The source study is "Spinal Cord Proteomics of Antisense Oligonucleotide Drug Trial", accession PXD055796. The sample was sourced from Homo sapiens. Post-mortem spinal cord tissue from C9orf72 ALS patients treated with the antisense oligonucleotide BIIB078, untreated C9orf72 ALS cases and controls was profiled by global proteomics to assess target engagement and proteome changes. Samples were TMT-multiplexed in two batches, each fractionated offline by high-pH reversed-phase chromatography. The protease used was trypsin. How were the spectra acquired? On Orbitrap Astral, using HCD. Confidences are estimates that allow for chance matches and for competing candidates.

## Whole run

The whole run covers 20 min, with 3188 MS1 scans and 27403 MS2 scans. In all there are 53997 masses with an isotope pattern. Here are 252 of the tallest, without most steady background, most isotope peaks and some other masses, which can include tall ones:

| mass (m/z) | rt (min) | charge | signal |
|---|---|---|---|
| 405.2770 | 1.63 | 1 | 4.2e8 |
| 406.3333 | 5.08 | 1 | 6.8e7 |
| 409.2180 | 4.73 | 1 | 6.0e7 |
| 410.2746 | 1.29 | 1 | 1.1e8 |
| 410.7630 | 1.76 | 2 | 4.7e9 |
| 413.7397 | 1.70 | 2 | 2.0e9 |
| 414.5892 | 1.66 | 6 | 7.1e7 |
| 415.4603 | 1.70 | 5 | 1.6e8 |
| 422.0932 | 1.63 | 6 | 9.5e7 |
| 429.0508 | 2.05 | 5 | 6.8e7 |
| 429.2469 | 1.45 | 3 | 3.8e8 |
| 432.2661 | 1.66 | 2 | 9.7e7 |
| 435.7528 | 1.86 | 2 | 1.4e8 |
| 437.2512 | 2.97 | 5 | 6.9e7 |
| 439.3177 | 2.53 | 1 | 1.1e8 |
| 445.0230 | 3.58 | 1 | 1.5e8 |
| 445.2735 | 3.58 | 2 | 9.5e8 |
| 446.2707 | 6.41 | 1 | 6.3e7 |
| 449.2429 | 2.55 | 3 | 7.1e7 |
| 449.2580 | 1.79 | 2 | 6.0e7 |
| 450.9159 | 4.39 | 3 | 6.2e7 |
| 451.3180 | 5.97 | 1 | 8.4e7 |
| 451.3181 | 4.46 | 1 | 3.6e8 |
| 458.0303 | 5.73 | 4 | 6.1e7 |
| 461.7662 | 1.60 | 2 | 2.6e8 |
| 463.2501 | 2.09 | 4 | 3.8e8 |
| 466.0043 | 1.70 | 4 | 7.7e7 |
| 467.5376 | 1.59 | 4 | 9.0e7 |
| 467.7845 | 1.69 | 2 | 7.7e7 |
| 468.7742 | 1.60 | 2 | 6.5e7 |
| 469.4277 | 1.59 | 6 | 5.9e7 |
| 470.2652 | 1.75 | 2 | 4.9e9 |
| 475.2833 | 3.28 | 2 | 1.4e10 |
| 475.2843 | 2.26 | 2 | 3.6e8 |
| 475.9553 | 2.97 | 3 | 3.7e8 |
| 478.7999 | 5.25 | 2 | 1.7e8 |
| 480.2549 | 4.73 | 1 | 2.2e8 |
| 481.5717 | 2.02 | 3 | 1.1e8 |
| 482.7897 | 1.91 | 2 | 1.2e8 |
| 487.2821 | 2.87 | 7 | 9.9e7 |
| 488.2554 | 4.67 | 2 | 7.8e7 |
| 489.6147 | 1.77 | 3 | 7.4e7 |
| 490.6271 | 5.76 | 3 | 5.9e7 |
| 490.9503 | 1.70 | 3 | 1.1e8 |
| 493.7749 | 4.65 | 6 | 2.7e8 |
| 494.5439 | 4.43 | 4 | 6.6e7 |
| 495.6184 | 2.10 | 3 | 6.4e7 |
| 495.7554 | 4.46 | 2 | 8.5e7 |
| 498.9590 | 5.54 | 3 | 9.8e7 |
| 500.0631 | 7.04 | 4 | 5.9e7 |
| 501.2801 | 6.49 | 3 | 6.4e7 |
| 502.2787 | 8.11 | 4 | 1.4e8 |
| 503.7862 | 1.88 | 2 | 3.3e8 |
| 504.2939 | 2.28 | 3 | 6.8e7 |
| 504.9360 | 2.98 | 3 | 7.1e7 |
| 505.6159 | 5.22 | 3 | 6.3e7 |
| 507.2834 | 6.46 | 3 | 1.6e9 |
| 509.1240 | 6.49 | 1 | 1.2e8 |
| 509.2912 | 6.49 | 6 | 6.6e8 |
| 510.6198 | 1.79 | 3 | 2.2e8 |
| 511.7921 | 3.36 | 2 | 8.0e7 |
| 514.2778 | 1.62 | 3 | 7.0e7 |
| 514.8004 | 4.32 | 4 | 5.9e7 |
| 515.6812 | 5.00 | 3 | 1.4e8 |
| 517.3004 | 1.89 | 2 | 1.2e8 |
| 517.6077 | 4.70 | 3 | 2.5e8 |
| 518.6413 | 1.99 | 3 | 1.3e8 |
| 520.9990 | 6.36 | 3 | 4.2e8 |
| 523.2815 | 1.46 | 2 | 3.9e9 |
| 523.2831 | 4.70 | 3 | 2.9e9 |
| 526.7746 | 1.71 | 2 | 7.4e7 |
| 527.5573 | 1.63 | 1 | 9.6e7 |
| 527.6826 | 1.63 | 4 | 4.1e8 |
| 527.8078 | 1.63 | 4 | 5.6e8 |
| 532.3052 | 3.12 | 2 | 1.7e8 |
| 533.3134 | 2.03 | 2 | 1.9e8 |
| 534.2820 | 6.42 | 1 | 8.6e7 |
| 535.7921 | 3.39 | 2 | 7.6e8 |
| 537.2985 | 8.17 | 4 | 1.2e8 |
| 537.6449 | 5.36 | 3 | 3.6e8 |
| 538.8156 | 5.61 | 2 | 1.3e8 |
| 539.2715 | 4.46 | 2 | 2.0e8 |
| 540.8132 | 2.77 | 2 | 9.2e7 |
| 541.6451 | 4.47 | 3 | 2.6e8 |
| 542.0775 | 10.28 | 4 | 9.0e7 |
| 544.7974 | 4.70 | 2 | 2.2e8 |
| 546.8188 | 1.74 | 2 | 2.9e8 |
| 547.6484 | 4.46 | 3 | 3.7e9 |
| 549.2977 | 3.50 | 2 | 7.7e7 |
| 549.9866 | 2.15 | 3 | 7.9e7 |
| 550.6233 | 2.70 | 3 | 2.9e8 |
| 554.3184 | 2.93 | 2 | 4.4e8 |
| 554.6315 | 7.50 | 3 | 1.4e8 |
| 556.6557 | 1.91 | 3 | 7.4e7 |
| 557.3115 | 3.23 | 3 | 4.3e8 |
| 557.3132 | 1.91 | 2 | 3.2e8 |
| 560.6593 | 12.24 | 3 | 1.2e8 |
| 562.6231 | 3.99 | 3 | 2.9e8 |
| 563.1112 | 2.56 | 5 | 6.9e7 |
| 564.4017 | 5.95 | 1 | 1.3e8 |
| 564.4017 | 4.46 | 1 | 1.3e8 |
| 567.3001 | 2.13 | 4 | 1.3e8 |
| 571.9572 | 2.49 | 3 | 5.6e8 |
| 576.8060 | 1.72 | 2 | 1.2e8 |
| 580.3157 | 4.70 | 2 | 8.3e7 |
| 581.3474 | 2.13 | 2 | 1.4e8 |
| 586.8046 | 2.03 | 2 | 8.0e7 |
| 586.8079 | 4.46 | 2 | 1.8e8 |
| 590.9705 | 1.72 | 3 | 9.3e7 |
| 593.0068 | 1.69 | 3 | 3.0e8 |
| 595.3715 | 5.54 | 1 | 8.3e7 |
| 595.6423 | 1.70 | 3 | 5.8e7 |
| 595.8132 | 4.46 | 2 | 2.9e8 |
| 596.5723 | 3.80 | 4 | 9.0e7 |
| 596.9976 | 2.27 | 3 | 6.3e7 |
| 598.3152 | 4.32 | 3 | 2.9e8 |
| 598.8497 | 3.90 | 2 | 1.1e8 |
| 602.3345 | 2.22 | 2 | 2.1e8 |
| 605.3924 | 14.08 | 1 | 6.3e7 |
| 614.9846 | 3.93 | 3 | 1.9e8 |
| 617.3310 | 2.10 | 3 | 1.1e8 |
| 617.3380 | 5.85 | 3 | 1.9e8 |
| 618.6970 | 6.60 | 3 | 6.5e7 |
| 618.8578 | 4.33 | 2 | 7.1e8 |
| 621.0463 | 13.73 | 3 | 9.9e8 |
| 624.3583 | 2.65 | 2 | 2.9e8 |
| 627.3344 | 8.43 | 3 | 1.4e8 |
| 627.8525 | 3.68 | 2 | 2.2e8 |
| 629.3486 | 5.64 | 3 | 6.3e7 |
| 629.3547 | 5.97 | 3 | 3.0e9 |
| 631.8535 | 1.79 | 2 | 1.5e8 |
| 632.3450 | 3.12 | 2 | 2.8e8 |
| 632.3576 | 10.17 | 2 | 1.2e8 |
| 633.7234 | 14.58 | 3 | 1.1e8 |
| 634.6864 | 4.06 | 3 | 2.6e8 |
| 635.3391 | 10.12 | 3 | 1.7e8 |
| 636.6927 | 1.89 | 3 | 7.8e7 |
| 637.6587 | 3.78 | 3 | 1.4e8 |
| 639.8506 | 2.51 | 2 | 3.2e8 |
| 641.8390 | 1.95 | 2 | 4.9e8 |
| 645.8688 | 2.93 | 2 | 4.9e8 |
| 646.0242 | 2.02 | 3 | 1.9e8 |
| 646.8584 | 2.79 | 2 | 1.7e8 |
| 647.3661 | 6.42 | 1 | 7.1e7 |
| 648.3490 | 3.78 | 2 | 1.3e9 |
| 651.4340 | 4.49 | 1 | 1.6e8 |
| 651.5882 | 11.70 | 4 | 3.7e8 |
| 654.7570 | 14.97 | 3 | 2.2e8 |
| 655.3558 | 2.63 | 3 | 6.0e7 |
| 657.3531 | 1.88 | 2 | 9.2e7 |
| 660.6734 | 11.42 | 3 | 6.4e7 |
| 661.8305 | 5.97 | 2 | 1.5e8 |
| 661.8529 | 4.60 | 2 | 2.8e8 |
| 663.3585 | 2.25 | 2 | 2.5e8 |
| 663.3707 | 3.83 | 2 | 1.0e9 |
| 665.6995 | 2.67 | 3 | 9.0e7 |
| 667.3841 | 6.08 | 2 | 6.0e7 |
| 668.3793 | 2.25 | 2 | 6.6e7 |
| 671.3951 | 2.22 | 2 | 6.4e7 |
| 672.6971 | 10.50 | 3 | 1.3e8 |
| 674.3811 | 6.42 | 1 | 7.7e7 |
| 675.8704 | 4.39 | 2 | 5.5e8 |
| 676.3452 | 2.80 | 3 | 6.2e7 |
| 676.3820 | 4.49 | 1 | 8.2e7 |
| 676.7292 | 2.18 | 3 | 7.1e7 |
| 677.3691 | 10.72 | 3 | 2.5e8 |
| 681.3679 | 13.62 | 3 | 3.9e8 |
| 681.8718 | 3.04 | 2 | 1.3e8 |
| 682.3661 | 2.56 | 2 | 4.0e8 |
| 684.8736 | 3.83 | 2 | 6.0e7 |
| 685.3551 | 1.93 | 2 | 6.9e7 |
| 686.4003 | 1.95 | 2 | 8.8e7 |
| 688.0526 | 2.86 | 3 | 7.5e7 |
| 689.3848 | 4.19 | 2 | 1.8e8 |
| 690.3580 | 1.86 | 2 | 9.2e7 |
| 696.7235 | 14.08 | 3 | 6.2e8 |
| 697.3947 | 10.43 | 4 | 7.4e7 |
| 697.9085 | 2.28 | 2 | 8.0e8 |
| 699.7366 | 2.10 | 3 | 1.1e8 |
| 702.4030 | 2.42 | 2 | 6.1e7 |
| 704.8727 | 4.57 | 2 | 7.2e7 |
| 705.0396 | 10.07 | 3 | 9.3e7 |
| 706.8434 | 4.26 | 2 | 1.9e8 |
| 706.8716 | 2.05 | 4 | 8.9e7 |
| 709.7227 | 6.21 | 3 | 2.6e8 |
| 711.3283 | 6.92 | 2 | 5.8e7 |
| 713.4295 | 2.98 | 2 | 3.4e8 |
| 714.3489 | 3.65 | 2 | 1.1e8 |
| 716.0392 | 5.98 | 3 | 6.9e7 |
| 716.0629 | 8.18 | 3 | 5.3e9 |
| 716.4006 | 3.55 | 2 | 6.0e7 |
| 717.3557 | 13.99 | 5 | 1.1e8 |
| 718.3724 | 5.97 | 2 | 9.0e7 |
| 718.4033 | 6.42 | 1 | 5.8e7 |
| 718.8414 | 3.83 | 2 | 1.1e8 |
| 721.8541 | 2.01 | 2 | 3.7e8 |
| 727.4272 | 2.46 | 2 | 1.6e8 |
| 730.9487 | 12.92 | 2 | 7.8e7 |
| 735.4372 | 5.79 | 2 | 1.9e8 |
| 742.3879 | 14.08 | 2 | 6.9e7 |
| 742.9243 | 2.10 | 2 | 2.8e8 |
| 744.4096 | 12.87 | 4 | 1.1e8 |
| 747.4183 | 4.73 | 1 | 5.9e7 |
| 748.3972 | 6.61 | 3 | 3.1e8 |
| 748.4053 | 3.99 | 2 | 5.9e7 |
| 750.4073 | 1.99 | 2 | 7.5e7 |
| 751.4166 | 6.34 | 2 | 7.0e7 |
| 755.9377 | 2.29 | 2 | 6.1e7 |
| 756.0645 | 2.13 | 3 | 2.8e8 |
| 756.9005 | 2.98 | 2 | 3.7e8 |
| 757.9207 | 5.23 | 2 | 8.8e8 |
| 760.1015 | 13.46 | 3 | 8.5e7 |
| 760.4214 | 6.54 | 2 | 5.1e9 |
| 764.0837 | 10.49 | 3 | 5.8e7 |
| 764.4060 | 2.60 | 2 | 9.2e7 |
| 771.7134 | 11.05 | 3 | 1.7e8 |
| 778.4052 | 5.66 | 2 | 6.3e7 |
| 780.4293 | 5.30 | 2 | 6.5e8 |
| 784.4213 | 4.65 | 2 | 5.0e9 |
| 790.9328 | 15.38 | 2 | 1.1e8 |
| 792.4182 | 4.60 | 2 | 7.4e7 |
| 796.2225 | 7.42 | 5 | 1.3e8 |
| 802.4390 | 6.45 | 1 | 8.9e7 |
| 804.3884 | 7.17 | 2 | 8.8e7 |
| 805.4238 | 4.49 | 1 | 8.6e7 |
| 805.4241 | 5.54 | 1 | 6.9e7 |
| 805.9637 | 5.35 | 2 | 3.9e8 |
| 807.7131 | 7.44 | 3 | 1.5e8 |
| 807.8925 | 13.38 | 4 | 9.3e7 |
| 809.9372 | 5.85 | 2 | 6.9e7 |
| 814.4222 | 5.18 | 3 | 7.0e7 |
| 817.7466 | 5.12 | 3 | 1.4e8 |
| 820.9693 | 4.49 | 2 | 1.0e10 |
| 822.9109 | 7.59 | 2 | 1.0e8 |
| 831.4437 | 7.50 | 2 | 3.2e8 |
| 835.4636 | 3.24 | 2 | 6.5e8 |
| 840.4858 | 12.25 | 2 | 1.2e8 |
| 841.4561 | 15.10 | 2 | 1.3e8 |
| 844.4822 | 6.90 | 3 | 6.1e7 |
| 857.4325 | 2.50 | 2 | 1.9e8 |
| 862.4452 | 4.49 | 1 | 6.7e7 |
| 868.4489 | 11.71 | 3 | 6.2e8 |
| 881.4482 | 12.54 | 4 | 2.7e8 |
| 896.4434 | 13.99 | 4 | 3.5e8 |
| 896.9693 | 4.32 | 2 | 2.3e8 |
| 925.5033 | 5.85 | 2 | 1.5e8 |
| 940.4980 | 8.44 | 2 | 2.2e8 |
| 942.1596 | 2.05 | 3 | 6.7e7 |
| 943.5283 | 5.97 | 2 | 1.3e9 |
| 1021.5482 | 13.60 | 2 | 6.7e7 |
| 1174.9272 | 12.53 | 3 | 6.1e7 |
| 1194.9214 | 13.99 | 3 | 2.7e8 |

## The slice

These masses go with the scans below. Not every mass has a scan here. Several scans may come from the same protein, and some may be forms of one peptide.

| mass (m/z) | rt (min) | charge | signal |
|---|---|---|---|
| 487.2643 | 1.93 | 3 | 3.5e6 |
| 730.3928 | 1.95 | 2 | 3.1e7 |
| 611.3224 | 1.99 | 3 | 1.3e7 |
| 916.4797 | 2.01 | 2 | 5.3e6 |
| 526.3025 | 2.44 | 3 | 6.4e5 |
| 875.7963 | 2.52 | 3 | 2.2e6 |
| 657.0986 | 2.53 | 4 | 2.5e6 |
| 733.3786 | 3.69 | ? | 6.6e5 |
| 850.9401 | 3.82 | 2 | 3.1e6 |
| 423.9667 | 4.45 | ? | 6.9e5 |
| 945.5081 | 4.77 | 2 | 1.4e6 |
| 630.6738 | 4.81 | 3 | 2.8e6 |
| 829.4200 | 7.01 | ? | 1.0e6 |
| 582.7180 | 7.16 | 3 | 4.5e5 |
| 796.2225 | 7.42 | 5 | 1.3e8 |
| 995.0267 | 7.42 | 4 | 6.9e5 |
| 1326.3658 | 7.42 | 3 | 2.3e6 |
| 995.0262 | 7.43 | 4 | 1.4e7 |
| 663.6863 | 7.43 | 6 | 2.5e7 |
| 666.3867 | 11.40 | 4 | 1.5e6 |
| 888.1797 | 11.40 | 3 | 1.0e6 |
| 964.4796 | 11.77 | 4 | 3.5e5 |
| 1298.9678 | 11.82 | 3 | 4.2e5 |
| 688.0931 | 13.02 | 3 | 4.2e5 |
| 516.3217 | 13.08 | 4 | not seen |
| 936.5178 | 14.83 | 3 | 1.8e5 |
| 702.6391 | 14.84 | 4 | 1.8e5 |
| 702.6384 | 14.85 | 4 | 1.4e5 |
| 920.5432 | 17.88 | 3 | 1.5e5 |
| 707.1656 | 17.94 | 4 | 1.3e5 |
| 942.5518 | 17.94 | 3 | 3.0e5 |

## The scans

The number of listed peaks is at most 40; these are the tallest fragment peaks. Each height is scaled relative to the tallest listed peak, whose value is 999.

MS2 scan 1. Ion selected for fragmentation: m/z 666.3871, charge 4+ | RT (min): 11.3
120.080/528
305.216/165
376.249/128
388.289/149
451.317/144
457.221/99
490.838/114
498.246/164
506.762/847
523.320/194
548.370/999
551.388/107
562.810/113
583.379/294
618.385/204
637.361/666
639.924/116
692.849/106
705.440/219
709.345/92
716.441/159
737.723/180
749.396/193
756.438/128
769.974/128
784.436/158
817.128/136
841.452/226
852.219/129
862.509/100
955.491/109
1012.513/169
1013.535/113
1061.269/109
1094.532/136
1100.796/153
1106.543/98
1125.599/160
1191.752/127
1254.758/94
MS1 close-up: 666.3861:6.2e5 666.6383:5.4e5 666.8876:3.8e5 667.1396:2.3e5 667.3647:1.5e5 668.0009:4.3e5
Peptide: [TMTpro]-AFNFGNGLQMLGQK[TMTpro]PK[TMTpro]
Reliability: 99%
Protein: Fatty acid CoA ligase Acsl3 (ACSL3, O95573)
Marked peaks: immonium F (120.08), tag ion (305.22), b1 (376.25), y1 (451.32), y3++ (490.84), b2 (523.32), y2 (548.37), y5++ (583.38), GQK[TMTpro] internal (618.39), b3 (637.36), y6++ (639.92), y7++ (705.44), a4 (756.44), b4 (784.44), b5 (841.45), b6 (955.49), b7 (1012.51), b8 (1125.60)

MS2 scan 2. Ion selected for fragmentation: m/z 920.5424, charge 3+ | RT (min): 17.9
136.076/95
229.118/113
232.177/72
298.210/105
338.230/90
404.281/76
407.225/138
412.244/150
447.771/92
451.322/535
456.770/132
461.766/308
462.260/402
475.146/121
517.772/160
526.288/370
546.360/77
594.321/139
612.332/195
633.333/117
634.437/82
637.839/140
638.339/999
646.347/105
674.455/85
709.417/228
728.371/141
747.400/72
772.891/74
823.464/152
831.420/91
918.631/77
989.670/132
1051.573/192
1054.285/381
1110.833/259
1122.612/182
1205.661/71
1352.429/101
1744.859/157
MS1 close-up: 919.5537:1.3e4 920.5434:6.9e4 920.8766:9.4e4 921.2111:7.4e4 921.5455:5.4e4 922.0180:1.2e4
Peptide: [TMTpro]-QLYNVEATSYALLALLQLK[TMTpro]
Reliability: 90%
Protein: Complement C3 (C3, P01024)
Marked peaks: immonium Y (136.08), ALL internal (298.21), y1 (451.32), b2 (546.36), y3-H2O (674.46), b3 (709.42), b4 (823.46), y5 (918.63), y6 (989.67), b6 (1051.57), b7 (1122.61), b8-H2O (1205.66)

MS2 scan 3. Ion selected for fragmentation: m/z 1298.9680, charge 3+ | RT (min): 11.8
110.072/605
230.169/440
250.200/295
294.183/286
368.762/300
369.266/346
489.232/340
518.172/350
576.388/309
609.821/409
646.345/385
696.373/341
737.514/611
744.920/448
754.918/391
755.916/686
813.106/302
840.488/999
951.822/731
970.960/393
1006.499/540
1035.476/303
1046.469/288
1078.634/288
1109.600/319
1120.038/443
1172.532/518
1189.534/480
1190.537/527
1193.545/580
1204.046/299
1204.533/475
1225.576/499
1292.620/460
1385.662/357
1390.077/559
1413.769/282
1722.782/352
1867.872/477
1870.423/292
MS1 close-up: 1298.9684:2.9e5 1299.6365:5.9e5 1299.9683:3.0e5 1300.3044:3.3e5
Peptide: [TMTpro]-K[TMTpro]PEDWDEEMDGEWEPPVIQNPEYK[TMTpro] + a sodium ion in place of a proton (+21.982 Da) (site open)
Reliability: 40%
Protein: Calreticulin (CALR, P27797), if the peptide is right
Marked peaks: b1++ (369.27), b1 (737.51), y10++ (755.92), b11++ (970.96), y14++ (1006.50), b12++ (1035.48), b4 (1078.63), y9 (1413.77), b23++ (1722.78)

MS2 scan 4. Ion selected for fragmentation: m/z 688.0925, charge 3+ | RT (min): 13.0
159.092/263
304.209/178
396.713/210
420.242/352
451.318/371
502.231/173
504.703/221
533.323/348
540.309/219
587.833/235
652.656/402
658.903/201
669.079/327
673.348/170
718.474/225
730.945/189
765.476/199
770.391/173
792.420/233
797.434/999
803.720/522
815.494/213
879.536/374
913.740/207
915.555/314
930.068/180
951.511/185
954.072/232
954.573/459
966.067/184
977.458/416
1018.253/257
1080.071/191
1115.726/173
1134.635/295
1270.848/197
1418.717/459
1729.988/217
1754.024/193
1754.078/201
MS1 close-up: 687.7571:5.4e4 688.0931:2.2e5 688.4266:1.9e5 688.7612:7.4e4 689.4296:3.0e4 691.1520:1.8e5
Peptide: [TMTpro]-DIMQALLVRPLGK[TMTpro]
Reliability: 80%
Not ruled out: [TMTpro]-DIQMAVRLLLPGK[TMTpro] - 10%
Another sequence also explains some of the peaks.
Protein: Telomeric repeat-binding factor 2 (TERF2, Q15554), if the peptide is right
Marked peaks under the best match: b1 (420.24), y1 (451.32), b2 (533.32), y4 (718.47), y11++ (765.48), b4 (792.42), y9 (1270.85)

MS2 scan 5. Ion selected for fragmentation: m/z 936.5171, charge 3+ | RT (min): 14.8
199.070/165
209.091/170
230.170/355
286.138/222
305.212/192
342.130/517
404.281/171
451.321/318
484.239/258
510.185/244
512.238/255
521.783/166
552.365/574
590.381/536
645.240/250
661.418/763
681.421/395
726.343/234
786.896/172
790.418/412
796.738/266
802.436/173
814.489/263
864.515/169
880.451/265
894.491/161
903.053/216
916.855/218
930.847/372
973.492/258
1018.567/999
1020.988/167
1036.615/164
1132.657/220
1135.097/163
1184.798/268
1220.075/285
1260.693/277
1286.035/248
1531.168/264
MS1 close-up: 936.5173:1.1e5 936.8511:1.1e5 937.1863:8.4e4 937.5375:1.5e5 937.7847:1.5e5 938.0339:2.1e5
Peptide: [TMTpro]-VSVAIEDLEPEN[Deamidated]GILELETK[TMTpro]
Reliability: 90%
Protein: A-kinase anchor protein 12 (AKAP12, Q02952)
Marked peaks: N[Deamidated]GI internal (286.14), tag ion (305.21), PEN[Deamidated] internal (342.13), b1 (404.28), y1 (451.32), y2 (552.37), b3 (590.38), b4 (661.42), parent-NH3+++ (930.85), b7 (1018.57), y6 (1036.62), b9 (1260.69)

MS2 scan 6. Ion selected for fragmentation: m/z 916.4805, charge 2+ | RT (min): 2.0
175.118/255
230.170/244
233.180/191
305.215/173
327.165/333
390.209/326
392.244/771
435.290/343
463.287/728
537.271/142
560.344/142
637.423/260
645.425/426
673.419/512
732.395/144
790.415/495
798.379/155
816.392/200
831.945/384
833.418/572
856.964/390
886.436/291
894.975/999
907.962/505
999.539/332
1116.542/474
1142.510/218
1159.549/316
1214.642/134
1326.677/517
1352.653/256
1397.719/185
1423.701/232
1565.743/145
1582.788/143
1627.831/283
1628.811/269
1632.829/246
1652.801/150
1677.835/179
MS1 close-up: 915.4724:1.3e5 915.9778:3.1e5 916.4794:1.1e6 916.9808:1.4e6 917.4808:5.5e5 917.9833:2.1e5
Peptide: [TMTpro]-SAPLPNDSQAR[Deamidated]SGAR
Reliability: 80%
Not ruled out: [TMTpro]-SAPLPNDSQ[Deamidated]ARSGAR - 5%
Positional isomers that this scan does not fully resolve.
Protein: Phosphatidylinositol 5-phosphate 4-kinase type-2 alpha (PIP4K2A, P48426)
Marked peaks under the best match: y1 (175.12), tag ion (305.22), y4 (390.21), b1 (392.24), a2 (435.29), b2 (463.29), b3 (560.34), a4 (645.43), b4 (673.42), y8-NH3 (816.39), y8 (833.42), parent-NH3++ (907.96), b7 (999.54), y11-NH3 (1142.51), y11 (1159.55), b9 (1214.64), y13-NH3 (1352.65), y14-NH3 (1423.70)

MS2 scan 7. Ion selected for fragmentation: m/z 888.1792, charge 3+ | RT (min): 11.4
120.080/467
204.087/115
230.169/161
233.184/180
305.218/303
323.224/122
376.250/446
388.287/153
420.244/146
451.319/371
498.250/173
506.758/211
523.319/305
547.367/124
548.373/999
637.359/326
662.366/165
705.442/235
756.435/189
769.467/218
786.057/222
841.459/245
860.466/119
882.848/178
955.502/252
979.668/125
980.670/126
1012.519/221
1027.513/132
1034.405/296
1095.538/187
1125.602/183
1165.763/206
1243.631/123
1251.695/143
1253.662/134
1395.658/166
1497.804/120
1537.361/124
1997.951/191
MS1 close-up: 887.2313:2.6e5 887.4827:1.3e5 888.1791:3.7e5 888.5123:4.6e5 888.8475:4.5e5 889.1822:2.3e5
The same neutral mass as scan 1, in a different charge state and at about the same time. Shared peaks include that scan's b3, b5, b6, b7, b8, y1, y2 and y7++.
Peptide: [TMTpro]-AFNFGNGLQMLGQK[TMTpro]PK[TMTpro]
Reliability: 99%
Protein: Fatty acid CoA ligase Acsl3 (ACSL3, O95573)
Marked peaks: immonium F (120.08), b1 (376.25), y1 (451.32), b2 (523.32), y2 (548.37), b3 (637.36), y7++ (705.44), y8++ (769.47), b5 (841.46), b6 (955.50), y3 (980.67), b7 (1012.52), b8 (1125.60), y5 (1165.76), b9 (1253.66), b11 (1497.80)

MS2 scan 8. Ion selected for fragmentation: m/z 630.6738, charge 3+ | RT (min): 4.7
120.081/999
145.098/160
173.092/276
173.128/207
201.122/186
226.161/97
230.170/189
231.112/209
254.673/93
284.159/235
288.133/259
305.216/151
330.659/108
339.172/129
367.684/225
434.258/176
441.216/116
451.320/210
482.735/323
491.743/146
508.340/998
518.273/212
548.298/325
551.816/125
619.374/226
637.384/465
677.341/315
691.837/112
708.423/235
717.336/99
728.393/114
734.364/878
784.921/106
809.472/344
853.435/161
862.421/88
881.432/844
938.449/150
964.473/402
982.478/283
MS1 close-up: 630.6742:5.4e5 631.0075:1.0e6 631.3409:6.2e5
Peptide: [TMTpro]-ENEGFTVTAEGK[TMTpro]
Reliability: 99%
Protein: Complement C3 (C3, P01024)
Marked peaks: immonium F (120.08), TA-CO internal (145.10), TA internal (173.09), TV-CO internal (173.13), TV internal (201.12), y1++ (226.16), y2++ (254.67), tag ion (305.22), b1 (434.26), y1 (451.32), y2 (508.34), b2 (548.30), y3-H2O (619.37), y3 (637.38), b3 (677.34), y4 (708.42), b4-NH3 (717.34), b4 (734.36), y5 (809.47), a5 (853.44), b5 (881.43), b6-H2O (964.47), b6 (982.48)

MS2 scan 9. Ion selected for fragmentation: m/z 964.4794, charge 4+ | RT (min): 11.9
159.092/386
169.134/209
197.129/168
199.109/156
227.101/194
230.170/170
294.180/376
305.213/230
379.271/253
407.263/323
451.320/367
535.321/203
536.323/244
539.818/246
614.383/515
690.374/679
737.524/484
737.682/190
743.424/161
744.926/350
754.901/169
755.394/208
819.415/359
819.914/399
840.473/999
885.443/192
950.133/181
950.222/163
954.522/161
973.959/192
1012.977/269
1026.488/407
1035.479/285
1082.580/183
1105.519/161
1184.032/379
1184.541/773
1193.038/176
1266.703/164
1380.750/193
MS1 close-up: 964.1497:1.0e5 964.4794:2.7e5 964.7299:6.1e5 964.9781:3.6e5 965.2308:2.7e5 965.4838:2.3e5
Peptide: [TMTpro]-K[TMTpro]PEDWDEEMDGEWE[Dehydrated]PPVIQNPEYK[TMTpro]
Reliability: 30%
Not ruled out: [TMTpro]-K[TMTpro]PEDWDEEMD[Dehydrated]GEWEPPVIQNPEYK[TMTpro] - 30%; [TMTpro]-K[TMTpro]PEDWDEEMDGE[Dehydrated]WEPPVIQNPEYK[TMTpro] - 25%
Positional isomers that this scan does not fully resolve.
Protein: Calreticulin (CALR, P27797)
Marked peaks under the best match: immonium W (159.09), PV-CO internal (169.13), PV internal (197.13), PE-CO internal (199.11), PE internal (227.10), PPV internal (294.18), tag ion (305.21), PPVI internal (407.26), y1 (451.32), PPVIQ internal (535.32), b4++ (539.82), y2 (614.38), b6++ (690.37), b1 (737.52), y3 (743.42), y10++ (744.93), b7++ (754.90), b8++ (819.42), b8++ M+1 (819.91), y4 (840.47), y5 (954.52), b12-H2O++ (1026.49), b12++ (1035.48), y6 (1082.58), b14++ (1184.03), b14++ M+1 (1184.54)

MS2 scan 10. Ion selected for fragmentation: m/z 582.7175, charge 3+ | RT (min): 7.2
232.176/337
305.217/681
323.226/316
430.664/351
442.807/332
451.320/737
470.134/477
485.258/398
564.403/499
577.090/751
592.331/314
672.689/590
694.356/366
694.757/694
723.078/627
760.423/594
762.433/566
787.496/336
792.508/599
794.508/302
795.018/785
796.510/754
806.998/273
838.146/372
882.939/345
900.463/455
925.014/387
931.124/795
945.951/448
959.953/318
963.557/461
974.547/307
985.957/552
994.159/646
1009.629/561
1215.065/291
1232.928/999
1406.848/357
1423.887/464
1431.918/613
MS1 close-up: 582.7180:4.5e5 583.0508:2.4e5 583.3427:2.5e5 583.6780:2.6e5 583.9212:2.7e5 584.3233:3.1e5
Peptide: [TMTpro]-K[TMTpro]FGIQLK[TMTpro]
Reliability: 90%
Protein: Melanoma-associated antigen D1 (MAGED1, Q9Y5V3)
Marked peaks: y1 (451.32), y2 (564.40), y6 (1009.63)

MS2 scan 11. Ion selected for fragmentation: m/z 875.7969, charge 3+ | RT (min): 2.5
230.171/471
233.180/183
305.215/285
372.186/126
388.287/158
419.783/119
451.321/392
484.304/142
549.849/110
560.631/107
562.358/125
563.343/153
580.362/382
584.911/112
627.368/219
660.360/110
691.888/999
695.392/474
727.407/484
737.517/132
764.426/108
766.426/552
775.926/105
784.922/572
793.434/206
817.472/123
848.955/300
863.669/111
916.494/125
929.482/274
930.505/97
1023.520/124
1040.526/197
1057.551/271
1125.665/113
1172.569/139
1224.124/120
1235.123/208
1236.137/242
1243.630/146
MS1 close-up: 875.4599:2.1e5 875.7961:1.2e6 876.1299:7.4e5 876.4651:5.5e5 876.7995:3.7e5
Peptide: [TMTpro]-K[TMTpro]TEGTQEADQYADEK[TMTpro]
Reliability: 99%
Protein: A-kinase anchor protein 12 (AKAP12, Q02952)
Marked peaks: tag ion (305.22), b2++ (419.78), y1 (451.32), b3++ (484.30), y2-H2O (562.36), b5++ (563.34), y2 (580.36), b6++ (627.37), b7++ (691.89), y3 (695.39), b8++ (727.41), b1 (737.52), y4 (766.43), b9-H2O++ (775.93), b9++ (784.92), b10++ (848.96), y5 (929.48), b13++ (1023.52), y6-NH3 (1040.53), y6 (1057.55), b5 (1125.67), y7 (1172.57), y8 (1243.63)

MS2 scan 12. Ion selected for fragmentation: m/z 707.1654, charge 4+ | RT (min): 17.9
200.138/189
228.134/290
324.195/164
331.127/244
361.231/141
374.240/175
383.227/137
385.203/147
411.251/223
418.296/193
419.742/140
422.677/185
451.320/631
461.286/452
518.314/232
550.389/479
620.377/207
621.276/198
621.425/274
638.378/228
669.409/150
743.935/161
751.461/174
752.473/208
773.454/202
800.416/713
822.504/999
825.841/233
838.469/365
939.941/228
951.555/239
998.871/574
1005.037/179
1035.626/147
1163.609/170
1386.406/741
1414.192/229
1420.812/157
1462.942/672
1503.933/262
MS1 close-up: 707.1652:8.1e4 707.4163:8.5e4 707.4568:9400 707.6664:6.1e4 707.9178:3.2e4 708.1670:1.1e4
Peptide: [TMTpro]-VFSLAVNLIAIDSQVLC[Carbamidomethyl]GAVK[TMTpro]
Reliability: 90%
Protein: Complement C3 (C3, P01024)
Marked peaks: GAV internal (228.13), DSQ internal (331.13), y5++ (419.74), y1 (451.32), y2 (550.39), b3-H2O (620.38), y3 (621.43), b3 (638.38), b4 (751.46), b5 (822.50), y5 (838.47), y6 (951.56), b7 (1035.63)

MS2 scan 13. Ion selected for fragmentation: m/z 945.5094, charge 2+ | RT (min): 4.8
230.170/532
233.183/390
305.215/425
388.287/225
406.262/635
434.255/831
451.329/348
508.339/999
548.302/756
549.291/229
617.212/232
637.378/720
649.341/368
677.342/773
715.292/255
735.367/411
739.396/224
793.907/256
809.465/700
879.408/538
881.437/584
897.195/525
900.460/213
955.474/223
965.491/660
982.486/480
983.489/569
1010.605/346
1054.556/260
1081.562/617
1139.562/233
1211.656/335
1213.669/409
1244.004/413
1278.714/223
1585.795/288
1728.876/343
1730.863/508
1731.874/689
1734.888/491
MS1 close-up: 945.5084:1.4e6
The same neutral mass as scan 8, at another charge and at about the same time. The peaks in common include that scan's b2, b3, b5, b6, y1, y2, y3 and y5.
Peptide: [TMTpro]-ENEGFTVTAEGK[TMTpro]
Reliability: 99%
Protein: Complement C3 (C3, P01024)
Marked peaks: tag ion (305.22), a1 (406.26), b1 (434.26), y1 (451.33), y2 (508.34), b2 (548.30), y3 (637.38), a3 (649.34), b3 (677.34), y5 (809.47), b5 (881.44), b6 (982.49), b6 M+1 (983.49), b7 (1081.56), y9 (1213.67)

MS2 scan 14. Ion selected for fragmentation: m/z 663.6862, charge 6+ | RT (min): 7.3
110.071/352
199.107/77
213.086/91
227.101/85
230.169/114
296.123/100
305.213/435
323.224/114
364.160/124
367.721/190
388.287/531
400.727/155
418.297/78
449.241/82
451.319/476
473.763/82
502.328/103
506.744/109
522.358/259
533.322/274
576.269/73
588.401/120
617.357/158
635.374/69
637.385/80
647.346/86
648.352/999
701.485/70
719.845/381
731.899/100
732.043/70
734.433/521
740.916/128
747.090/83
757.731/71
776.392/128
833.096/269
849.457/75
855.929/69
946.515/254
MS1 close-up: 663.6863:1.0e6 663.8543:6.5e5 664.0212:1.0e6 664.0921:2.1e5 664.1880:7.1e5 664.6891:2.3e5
Peptide: [TMTpro]-IDDPTDSK[TMTpro]PEDWDK[TMTpro]PEHIPDPDAK[TMTpro]
Reliability: 90%
Protein: Calreticulin (CALR, P27797)
Marked peaks: immonium H (110.07), PT internal (199.11), DP internal (213.09), PE internal (227.10), tag ion (305.21), PEH internal (364.16), y4++ (367.72), b1 (418.30), y1 (451.32), y6++ (473.76), y2 (522.36), b2 (533.32), y3 (637.39), b3 (648.35), b8-H2O++ (731.90), y4 (734.43), b8++ (740.92), y14+++ (757.73), y16+++ (833.10), y5 (849.46), y6 (946.52)

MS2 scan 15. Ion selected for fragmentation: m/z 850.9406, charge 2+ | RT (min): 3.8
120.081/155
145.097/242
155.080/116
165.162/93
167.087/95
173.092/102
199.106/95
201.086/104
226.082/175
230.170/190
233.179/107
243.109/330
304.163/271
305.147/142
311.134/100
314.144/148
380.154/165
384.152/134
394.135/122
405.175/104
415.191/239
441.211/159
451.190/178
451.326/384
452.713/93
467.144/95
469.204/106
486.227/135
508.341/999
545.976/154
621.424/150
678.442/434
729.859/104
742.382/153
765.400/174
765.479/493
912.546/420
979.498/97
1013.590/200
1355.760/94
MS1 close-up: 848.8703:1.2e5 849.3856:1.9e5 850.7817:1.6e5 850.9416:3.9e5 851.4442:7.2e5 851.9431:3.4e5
Peptide: TANQASDTFSGIGK[TMTpro]
Reliability: 99%
Protein: Adipogenesis regulatory factor (ADIRF, Q15847)
Marked peaks: immonium F (120.08), a2 (145.10), b2-H2O (155.08), b2 (173.09), NQ internal (243.11), ANQ internal (314.14), b4 (415.19), y1 (451.33), b5-NH3 (469.20), b5 (486.23), y2 (508.34), y3 (621.42), y4 (678.44), y5 (765.48), y6 (912.55), y7 (1013.59)

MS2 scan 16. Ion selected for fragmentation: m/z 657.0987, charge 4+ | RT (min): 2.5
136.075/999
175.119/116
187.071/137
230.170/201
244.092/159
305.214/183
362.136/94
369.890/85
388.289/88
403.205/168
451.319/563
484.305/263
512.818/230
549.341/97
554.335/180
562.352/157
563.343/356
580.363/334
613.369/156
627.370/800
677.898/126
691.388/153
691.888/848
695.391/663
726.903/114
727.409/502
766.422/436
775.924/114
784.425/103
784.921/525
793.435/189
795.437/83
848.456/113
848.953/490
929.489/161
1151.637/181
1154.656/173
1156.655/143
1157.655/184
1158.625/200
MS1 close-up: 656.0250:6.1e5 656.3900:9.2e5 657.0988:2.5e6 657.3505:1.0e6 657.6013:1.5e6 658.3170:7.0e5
The same neutral mass as scan 11, in a different charge state and at about the same time. Shared peaks include that scan's b8++, b9++, b10++, y1, y2, y3, y4 and y5.
Peptide: [TMTpro]-K[TMTpro]TEGTQEADQYADEK[TMTpro]
Reliability: 99%
Protein: A-kinase anchor protein 12 (AKAP12, Q02952)
Marked peaks: immonium Y (136.08), EG internal (187.07), DQ internal (244.09), tag ion (305.21), y1 (451.32), b3++ (484.31), b4++ (512.82), b5-H2O++ (554.34), y2-H2O (562.35), b5++ (563.34), y2 (580.36), b6++ (627.37), b7++ (691.89), y3 (695.39), b8++ (727.41), y4 (766.42), b9-H2O++ (775.92), b9++ (784.92), b10++ (848.95), y5 (929.49)

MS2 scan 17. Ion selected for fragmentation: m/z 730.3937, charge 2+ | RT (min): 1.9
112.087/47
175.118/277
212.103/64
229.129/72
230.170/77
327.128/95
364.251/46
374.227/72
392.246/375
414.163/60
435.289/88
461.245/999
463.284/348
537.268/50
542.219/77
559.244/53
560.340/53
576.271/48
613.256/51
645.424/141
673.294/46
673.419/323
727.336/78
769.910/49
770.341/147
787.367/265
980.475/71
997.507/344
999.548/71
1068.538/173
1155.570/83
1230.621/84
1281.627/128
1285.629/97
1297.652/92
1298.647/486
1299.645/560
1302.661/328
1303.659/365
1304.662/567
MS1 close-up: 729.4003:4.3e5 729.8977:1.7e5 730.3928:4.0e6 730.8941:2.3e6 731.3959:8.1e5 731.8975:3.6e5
Peptide: [TMTpro]-SAPLPNDSQAR
Reliability: 99%
Protein: Phosphatidylinositol 5-phosphate 4-kinase type-2 alpha (PIP4K2A, P48426)
Marked peaks: immonium R-NH3 (112.09), y1 (175.12), PN internal (212.10), y2-NH3 (229.13), PND internal (327.13), a1 (364.25), b1 (392.25), PNDS internal (414.16), a2 (435.29), y4 (461.25), b2 (463.28), PLPND internal (537.27), PNDSQ internal (542.22), y5-NH3 (559.24), b3 (560.34), y5 (576.27), PNDSQA internal (613.26), a4 (645.42), y6-NH3 (673.29), b4 (673.42), y7-NH3 (770.34), y7 (787.37), y9-NH3 (980.48), y9 (997.51), b7 (999.55), y10 (1068.54)

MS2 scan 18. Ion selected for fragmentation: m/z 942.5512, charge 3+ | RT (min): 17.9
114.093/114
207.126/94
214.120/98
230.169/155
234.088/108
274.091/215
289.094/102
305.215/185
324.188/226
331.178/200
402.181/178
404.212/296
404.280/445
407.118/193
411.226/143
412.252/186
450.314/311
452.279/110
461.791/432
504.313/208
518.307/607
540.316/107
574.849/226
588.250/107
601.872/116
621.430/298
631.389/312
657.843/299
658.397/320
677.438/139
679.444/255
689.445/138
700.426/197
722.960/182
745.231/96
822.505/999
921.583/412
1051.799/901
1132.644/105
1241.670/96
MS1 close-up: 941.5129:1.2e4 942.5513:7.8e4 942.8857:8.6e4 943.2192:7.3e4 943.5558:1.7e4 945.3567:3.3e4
Peptide: [TMTpro]-VFSLAVNLIAIDSQVLC[Carbamidomethyl]GAVK[TMTpro]
Reliability: 60%
Protein: Complement C3 (C3, P01024), if the peptide is right
Marked peaks: C[Carbamidomethyl]GA internal (289.09), tag ion (305.22), LC[Carbamidomethyl]GA internal (402.18), b1 (404.28), y5-NH3++ (411.23), NLIA internal (412.25), y3 (621.43), b5 (822.51), b6 (921.58)

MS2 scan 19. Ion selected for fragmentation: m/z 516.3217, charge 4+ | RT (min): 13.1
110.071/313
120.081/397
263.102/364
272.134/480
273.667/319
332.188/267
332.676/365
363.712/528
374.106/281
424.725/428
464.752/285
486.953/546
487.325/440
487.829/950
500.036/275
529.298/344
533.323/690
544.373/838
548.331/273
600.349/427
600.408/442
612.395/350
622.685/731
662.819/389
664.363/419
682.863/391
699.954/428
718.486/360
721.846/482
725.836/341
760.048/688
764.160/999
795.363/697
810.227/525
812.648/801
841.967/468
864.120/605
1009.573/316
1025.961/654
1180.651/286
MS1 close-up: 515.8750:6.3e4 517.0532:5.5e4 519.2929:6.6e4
Peptide: [TMTpro]-DIMQALLVRPLGK[TMTpro]
Reliability: 90%
Protein: Telomeric repeat-binding factor 2 (TERF2, Q15554)
Marked peaks: y6++ (487.33), b2 (533.32), y8++ (600.41), b3 (664.36), y10++ (699.95)

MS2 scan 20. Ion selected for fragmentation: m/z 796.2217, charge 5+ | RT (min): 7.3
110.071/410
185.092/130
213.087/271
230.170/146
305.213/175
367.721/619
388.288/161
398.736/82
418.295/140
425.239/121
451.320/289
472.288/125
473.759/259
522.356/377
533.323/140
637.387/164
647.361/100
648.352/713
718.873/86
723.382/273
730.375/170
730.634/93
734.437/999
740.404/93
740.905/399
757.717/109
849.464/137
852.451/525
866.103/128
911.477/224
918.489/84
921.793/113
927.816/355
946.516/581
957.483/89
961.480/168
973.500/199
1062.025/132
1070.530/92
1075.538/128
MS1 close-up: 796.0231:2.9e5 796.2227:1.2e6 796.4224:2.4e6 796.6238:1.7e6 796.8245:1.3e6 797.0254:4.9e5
The same neutral mass as scan 14, in a different charge state and at about the same time. The peaks in common include that scan's y1, y2, y3, y4, y4++, y5, y6 and y6++.
Peptide: [TMTpro]-IDDPTDSK[TMTpro]PEDWDK[TMTpro]PEHIPDPDAK[TMTpro]
Reliability: 99%
Protein: Calreticulin (CALR, P27797)
Marked peaks: immonium H (110.07), DP-CO internal (185.09), DP internal (213.09), tag ion (305.21), y4++ (367.72), b1 (418.30), y5++ (425.24), y1 (451.32), y6++ (473.76), y2 (522.36), b2 (533.32), y3 (637.39), b3 (648.35), y4 (734.44), b8++ (740.91), y5 (849.46), b14+++ (852.45), b11++ (911.48), b16+++ (927.82), y6 (946.52), b6 (961.48), b17+++ (973.50), b13++ (1062.03), PEDWDK[TMTpro] internal (1075.54)

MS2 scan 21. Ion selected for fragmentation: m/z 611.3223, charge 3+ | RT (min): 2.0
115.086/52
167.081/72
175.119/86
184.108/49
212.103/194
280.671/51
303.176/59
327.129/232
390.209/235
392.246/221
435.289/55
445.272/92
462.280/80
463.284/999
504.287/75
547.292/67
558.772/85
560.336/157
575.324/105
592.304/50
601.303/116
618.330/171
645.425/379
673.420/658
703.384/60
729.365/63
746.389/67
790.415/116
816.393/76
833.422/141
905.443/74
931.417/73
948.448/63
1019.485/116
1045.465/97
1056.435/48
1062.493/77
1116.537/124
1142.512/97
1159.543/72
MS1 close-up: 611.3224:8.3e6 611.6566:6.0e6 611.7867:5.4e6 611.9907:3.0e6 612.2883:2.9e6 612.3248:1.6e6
Relative to scan 17, the neutral mass is about 372.17 Da heavier. Recurring here: that scan's b1, b2, b3, b4 and y1. Moved by the same mass: scan 17's y4 to 833.42 (y8 here), y5 to 948.45 (y9 here), y7 to 1159.54 (y11 here).
Peptide: [TMTpro]-SAPLPNDSQAR[Deamidated]SGAR
Reliability: 90%
Protein: Phosphatidylinositol 5-phosphate 4-kinase type-2 alpha (PIP4K2A, P48426)
Marked peaks: y1 (175.12), PN-CO internal (184.11), PN internal (212.10), y3 (303.18), PND internal (327.13), y4 (390.21), b1 (392.25), a2 (435.29), b2-H2O (445.27), b2 (463.28), y5 (547.29), b3 (560.34), y6-NH3 (601.30), y6 (618.33), a4 (645.43), b4 (673.42), y7-NH3 (729.37), y7 (746.39), y8-NH3 (816.39), y8 (833.42), y9-NH3 (931.42), y9 (948.45), y10-NH3 (1045.47), y10 (1062.49), y11-NH3 (1142.51), y11 (1159.54)

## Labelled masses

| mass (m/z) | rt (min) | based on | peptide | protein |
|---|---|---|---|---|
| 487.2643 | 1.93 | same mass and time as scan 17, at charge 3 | [TMTpro]-SAPLPNDSQAR | PIP4K2A |
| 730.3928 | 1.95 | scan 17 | [TMTpro]-SAPLPNDSQAR | PIP4K2A |
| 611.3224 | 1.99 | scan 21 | [TMTpro]-SAPLPNDSQAR[Deamidated]SGAR | PIP4K2A |
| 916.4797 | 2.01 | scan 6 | [TMTpro]-SAPLPNDSQAR[Deamidated]SGAR (site uncertain) | PIP4K2A |
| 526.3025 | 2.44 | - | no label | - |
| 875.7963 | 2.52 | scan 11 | [TMTpro]-K[TMTpro]TEGTQEADQYADEK[TMTpro] | AKAP12 |
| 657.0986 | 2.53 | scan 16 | [TMTpro]-K[TMTpro]TEGTQEADQYADEK[TMTpro] | AKAP12 |
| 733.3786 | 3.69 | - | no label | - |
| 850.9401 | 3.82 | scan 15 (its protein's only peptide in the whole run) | TANQASDTFSGIGK[TMTpro] | ADIRF (rests on one peptide) |
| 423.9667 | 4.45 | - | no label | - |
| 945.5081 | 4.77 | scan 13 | [TMTpro]-ENEGFTVTAEGK[TMTpro] | C3 |
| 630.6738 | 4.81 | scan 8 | [TMTpro]-ENEGFTVTAEGK[TMTpro] | C3 |
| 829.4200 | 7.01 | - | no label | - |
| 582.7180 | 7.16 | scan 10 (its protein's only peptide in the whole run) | [TMTpro]-K[TMTpro]FGIQLK[TMTpro] | MAGED1 (rests on one peptide) |
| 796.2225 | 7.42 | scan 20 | [TMTpro]-IDDPTDSK[TMTpro]PEDWDK[TMTpro]PEHIPDPDAK[TMTpro] | CALR |
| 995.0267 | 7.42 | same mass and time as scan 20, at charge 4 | [TMTpro]-IDDPTDSK[TMTpro]PEDWDK[TMTpro]PEHIPDPDAK[TMTpro] | CALR |
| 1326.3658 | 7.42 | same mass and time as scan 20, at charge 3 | [TMTpro]-IDDPTDSK[TMTpro]PEDWDK[TMTpro]PEHIPDPDAK[TMTpro] | CALR |
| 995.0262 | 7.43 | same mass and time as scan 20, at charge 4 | [TMTpro]-IDDPTDSK[TMTpro]PEDWDK[TMTpro]PEHIPDPDAK[TMTpro] | CALR |
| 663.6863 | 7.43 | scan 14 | [TMTpro]-IDDPTDSK[TMTpro]PEDWDK[TMTpro]PEHIPDPDAK[TMTpro] | CALR |
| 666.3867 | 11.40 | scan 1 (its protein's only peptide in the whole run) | [TMTpro]-AFNFGNGLQMLGQK[TMTpro]PK[TMTpro] | ACSL3 (rests on one peptide) |
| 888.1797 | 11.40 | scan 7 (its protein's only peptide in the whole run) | [TMTpro]-AFNFGNGLQMLGQK[TMTpro]PK[TMTpro] | ACSL3 (rests on one peptide) |
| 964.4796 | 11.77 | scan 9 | [TMTpro]-K[TMTpro]PEDWDEEMDGEWE[Dehydrated]PPVIQNPEYK[TMTpro] (site uncertain) | CALR |
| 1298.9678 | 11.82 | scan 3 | [TMTpro]-K[TMTpro]PEDWDEEMDGEWEPPVIQNPEYK[TMTpro], carrying a sodium ion in place of a proton (+21.982 Da) at an undetermined site (only a guess) | CALR, if the peptide is right |
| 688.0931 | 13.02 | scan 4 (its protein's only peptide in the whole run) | [TMTpro]-DIMQALLVRPLGK[TMTpro] (uncertain) | TERF2, if the peptide is right (rests on one peptide) |
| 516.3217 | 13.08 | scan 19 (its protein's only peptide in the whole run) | [TMTpro]-DIMQALLVRPLGK[TMTpro] | TERF2 (rests on one peptide) |
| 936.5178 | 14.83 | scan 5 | [TMTpro]-VSVAIEDLEPEN[Deamidated]GILELETK[TMTpro] | AKAP12 |
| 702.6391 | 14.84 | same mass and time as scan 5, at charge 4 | [TMTpro]-VSVAIEDLEPEN[Deamidated]GILELETK[TMTpro] | AKAP12 |
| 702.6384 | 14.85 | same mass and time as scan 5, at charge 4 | [TMTpro]-VSVAIEDLEPEN[Deamidated]GILELETK[TMTpro] | AKAP12 |
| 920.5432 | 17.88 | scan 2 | [TMTpro]-QLYNVEATSYALLALLQLK[TMTpro] | C3 |
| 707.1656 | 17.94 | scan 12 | [TMTpro]-VFSLAVNLIAIDSQVLC[Carbamidomethyl]GAVK[TMTpro] | C3 |
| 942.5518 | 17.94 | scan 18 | [TMTpro]-VFSLAVNLIAIDSQVLC[Carbamidomethyl]GAVK[TMTpro] (uncertain) | C3, if the peptide is right |

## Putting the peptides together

- Scans 2, 8, 12 and 13: 3 peptides of Complement C3 (C3, P01024). These scans cover residues 1085-1105, 1226-1244 and 1326-1337 of its 1663 residues. Scan 18 may belong here too.
- Scans 5, 11 and 16: 2 peptides of A-kinase anchor protein 12 (AKAP12, Q02952). These scans cover residues 1260-1274 and 1526-1545 of its 1782 residues.
- Scans 6, 17 and 21: 2 peptides of Phosphatidylinositol 5-phosphate 4-kinase type-2 alpha (PIP4K2A, P48426). These scans cover residues 119-133 of its 406 residues.
- Scans 9, 14 and 20: 2 peptides of Calreticulin (CALR, P27797). These scans cover residues 225-272 of its 417 residues. Scan 3 may belong here too.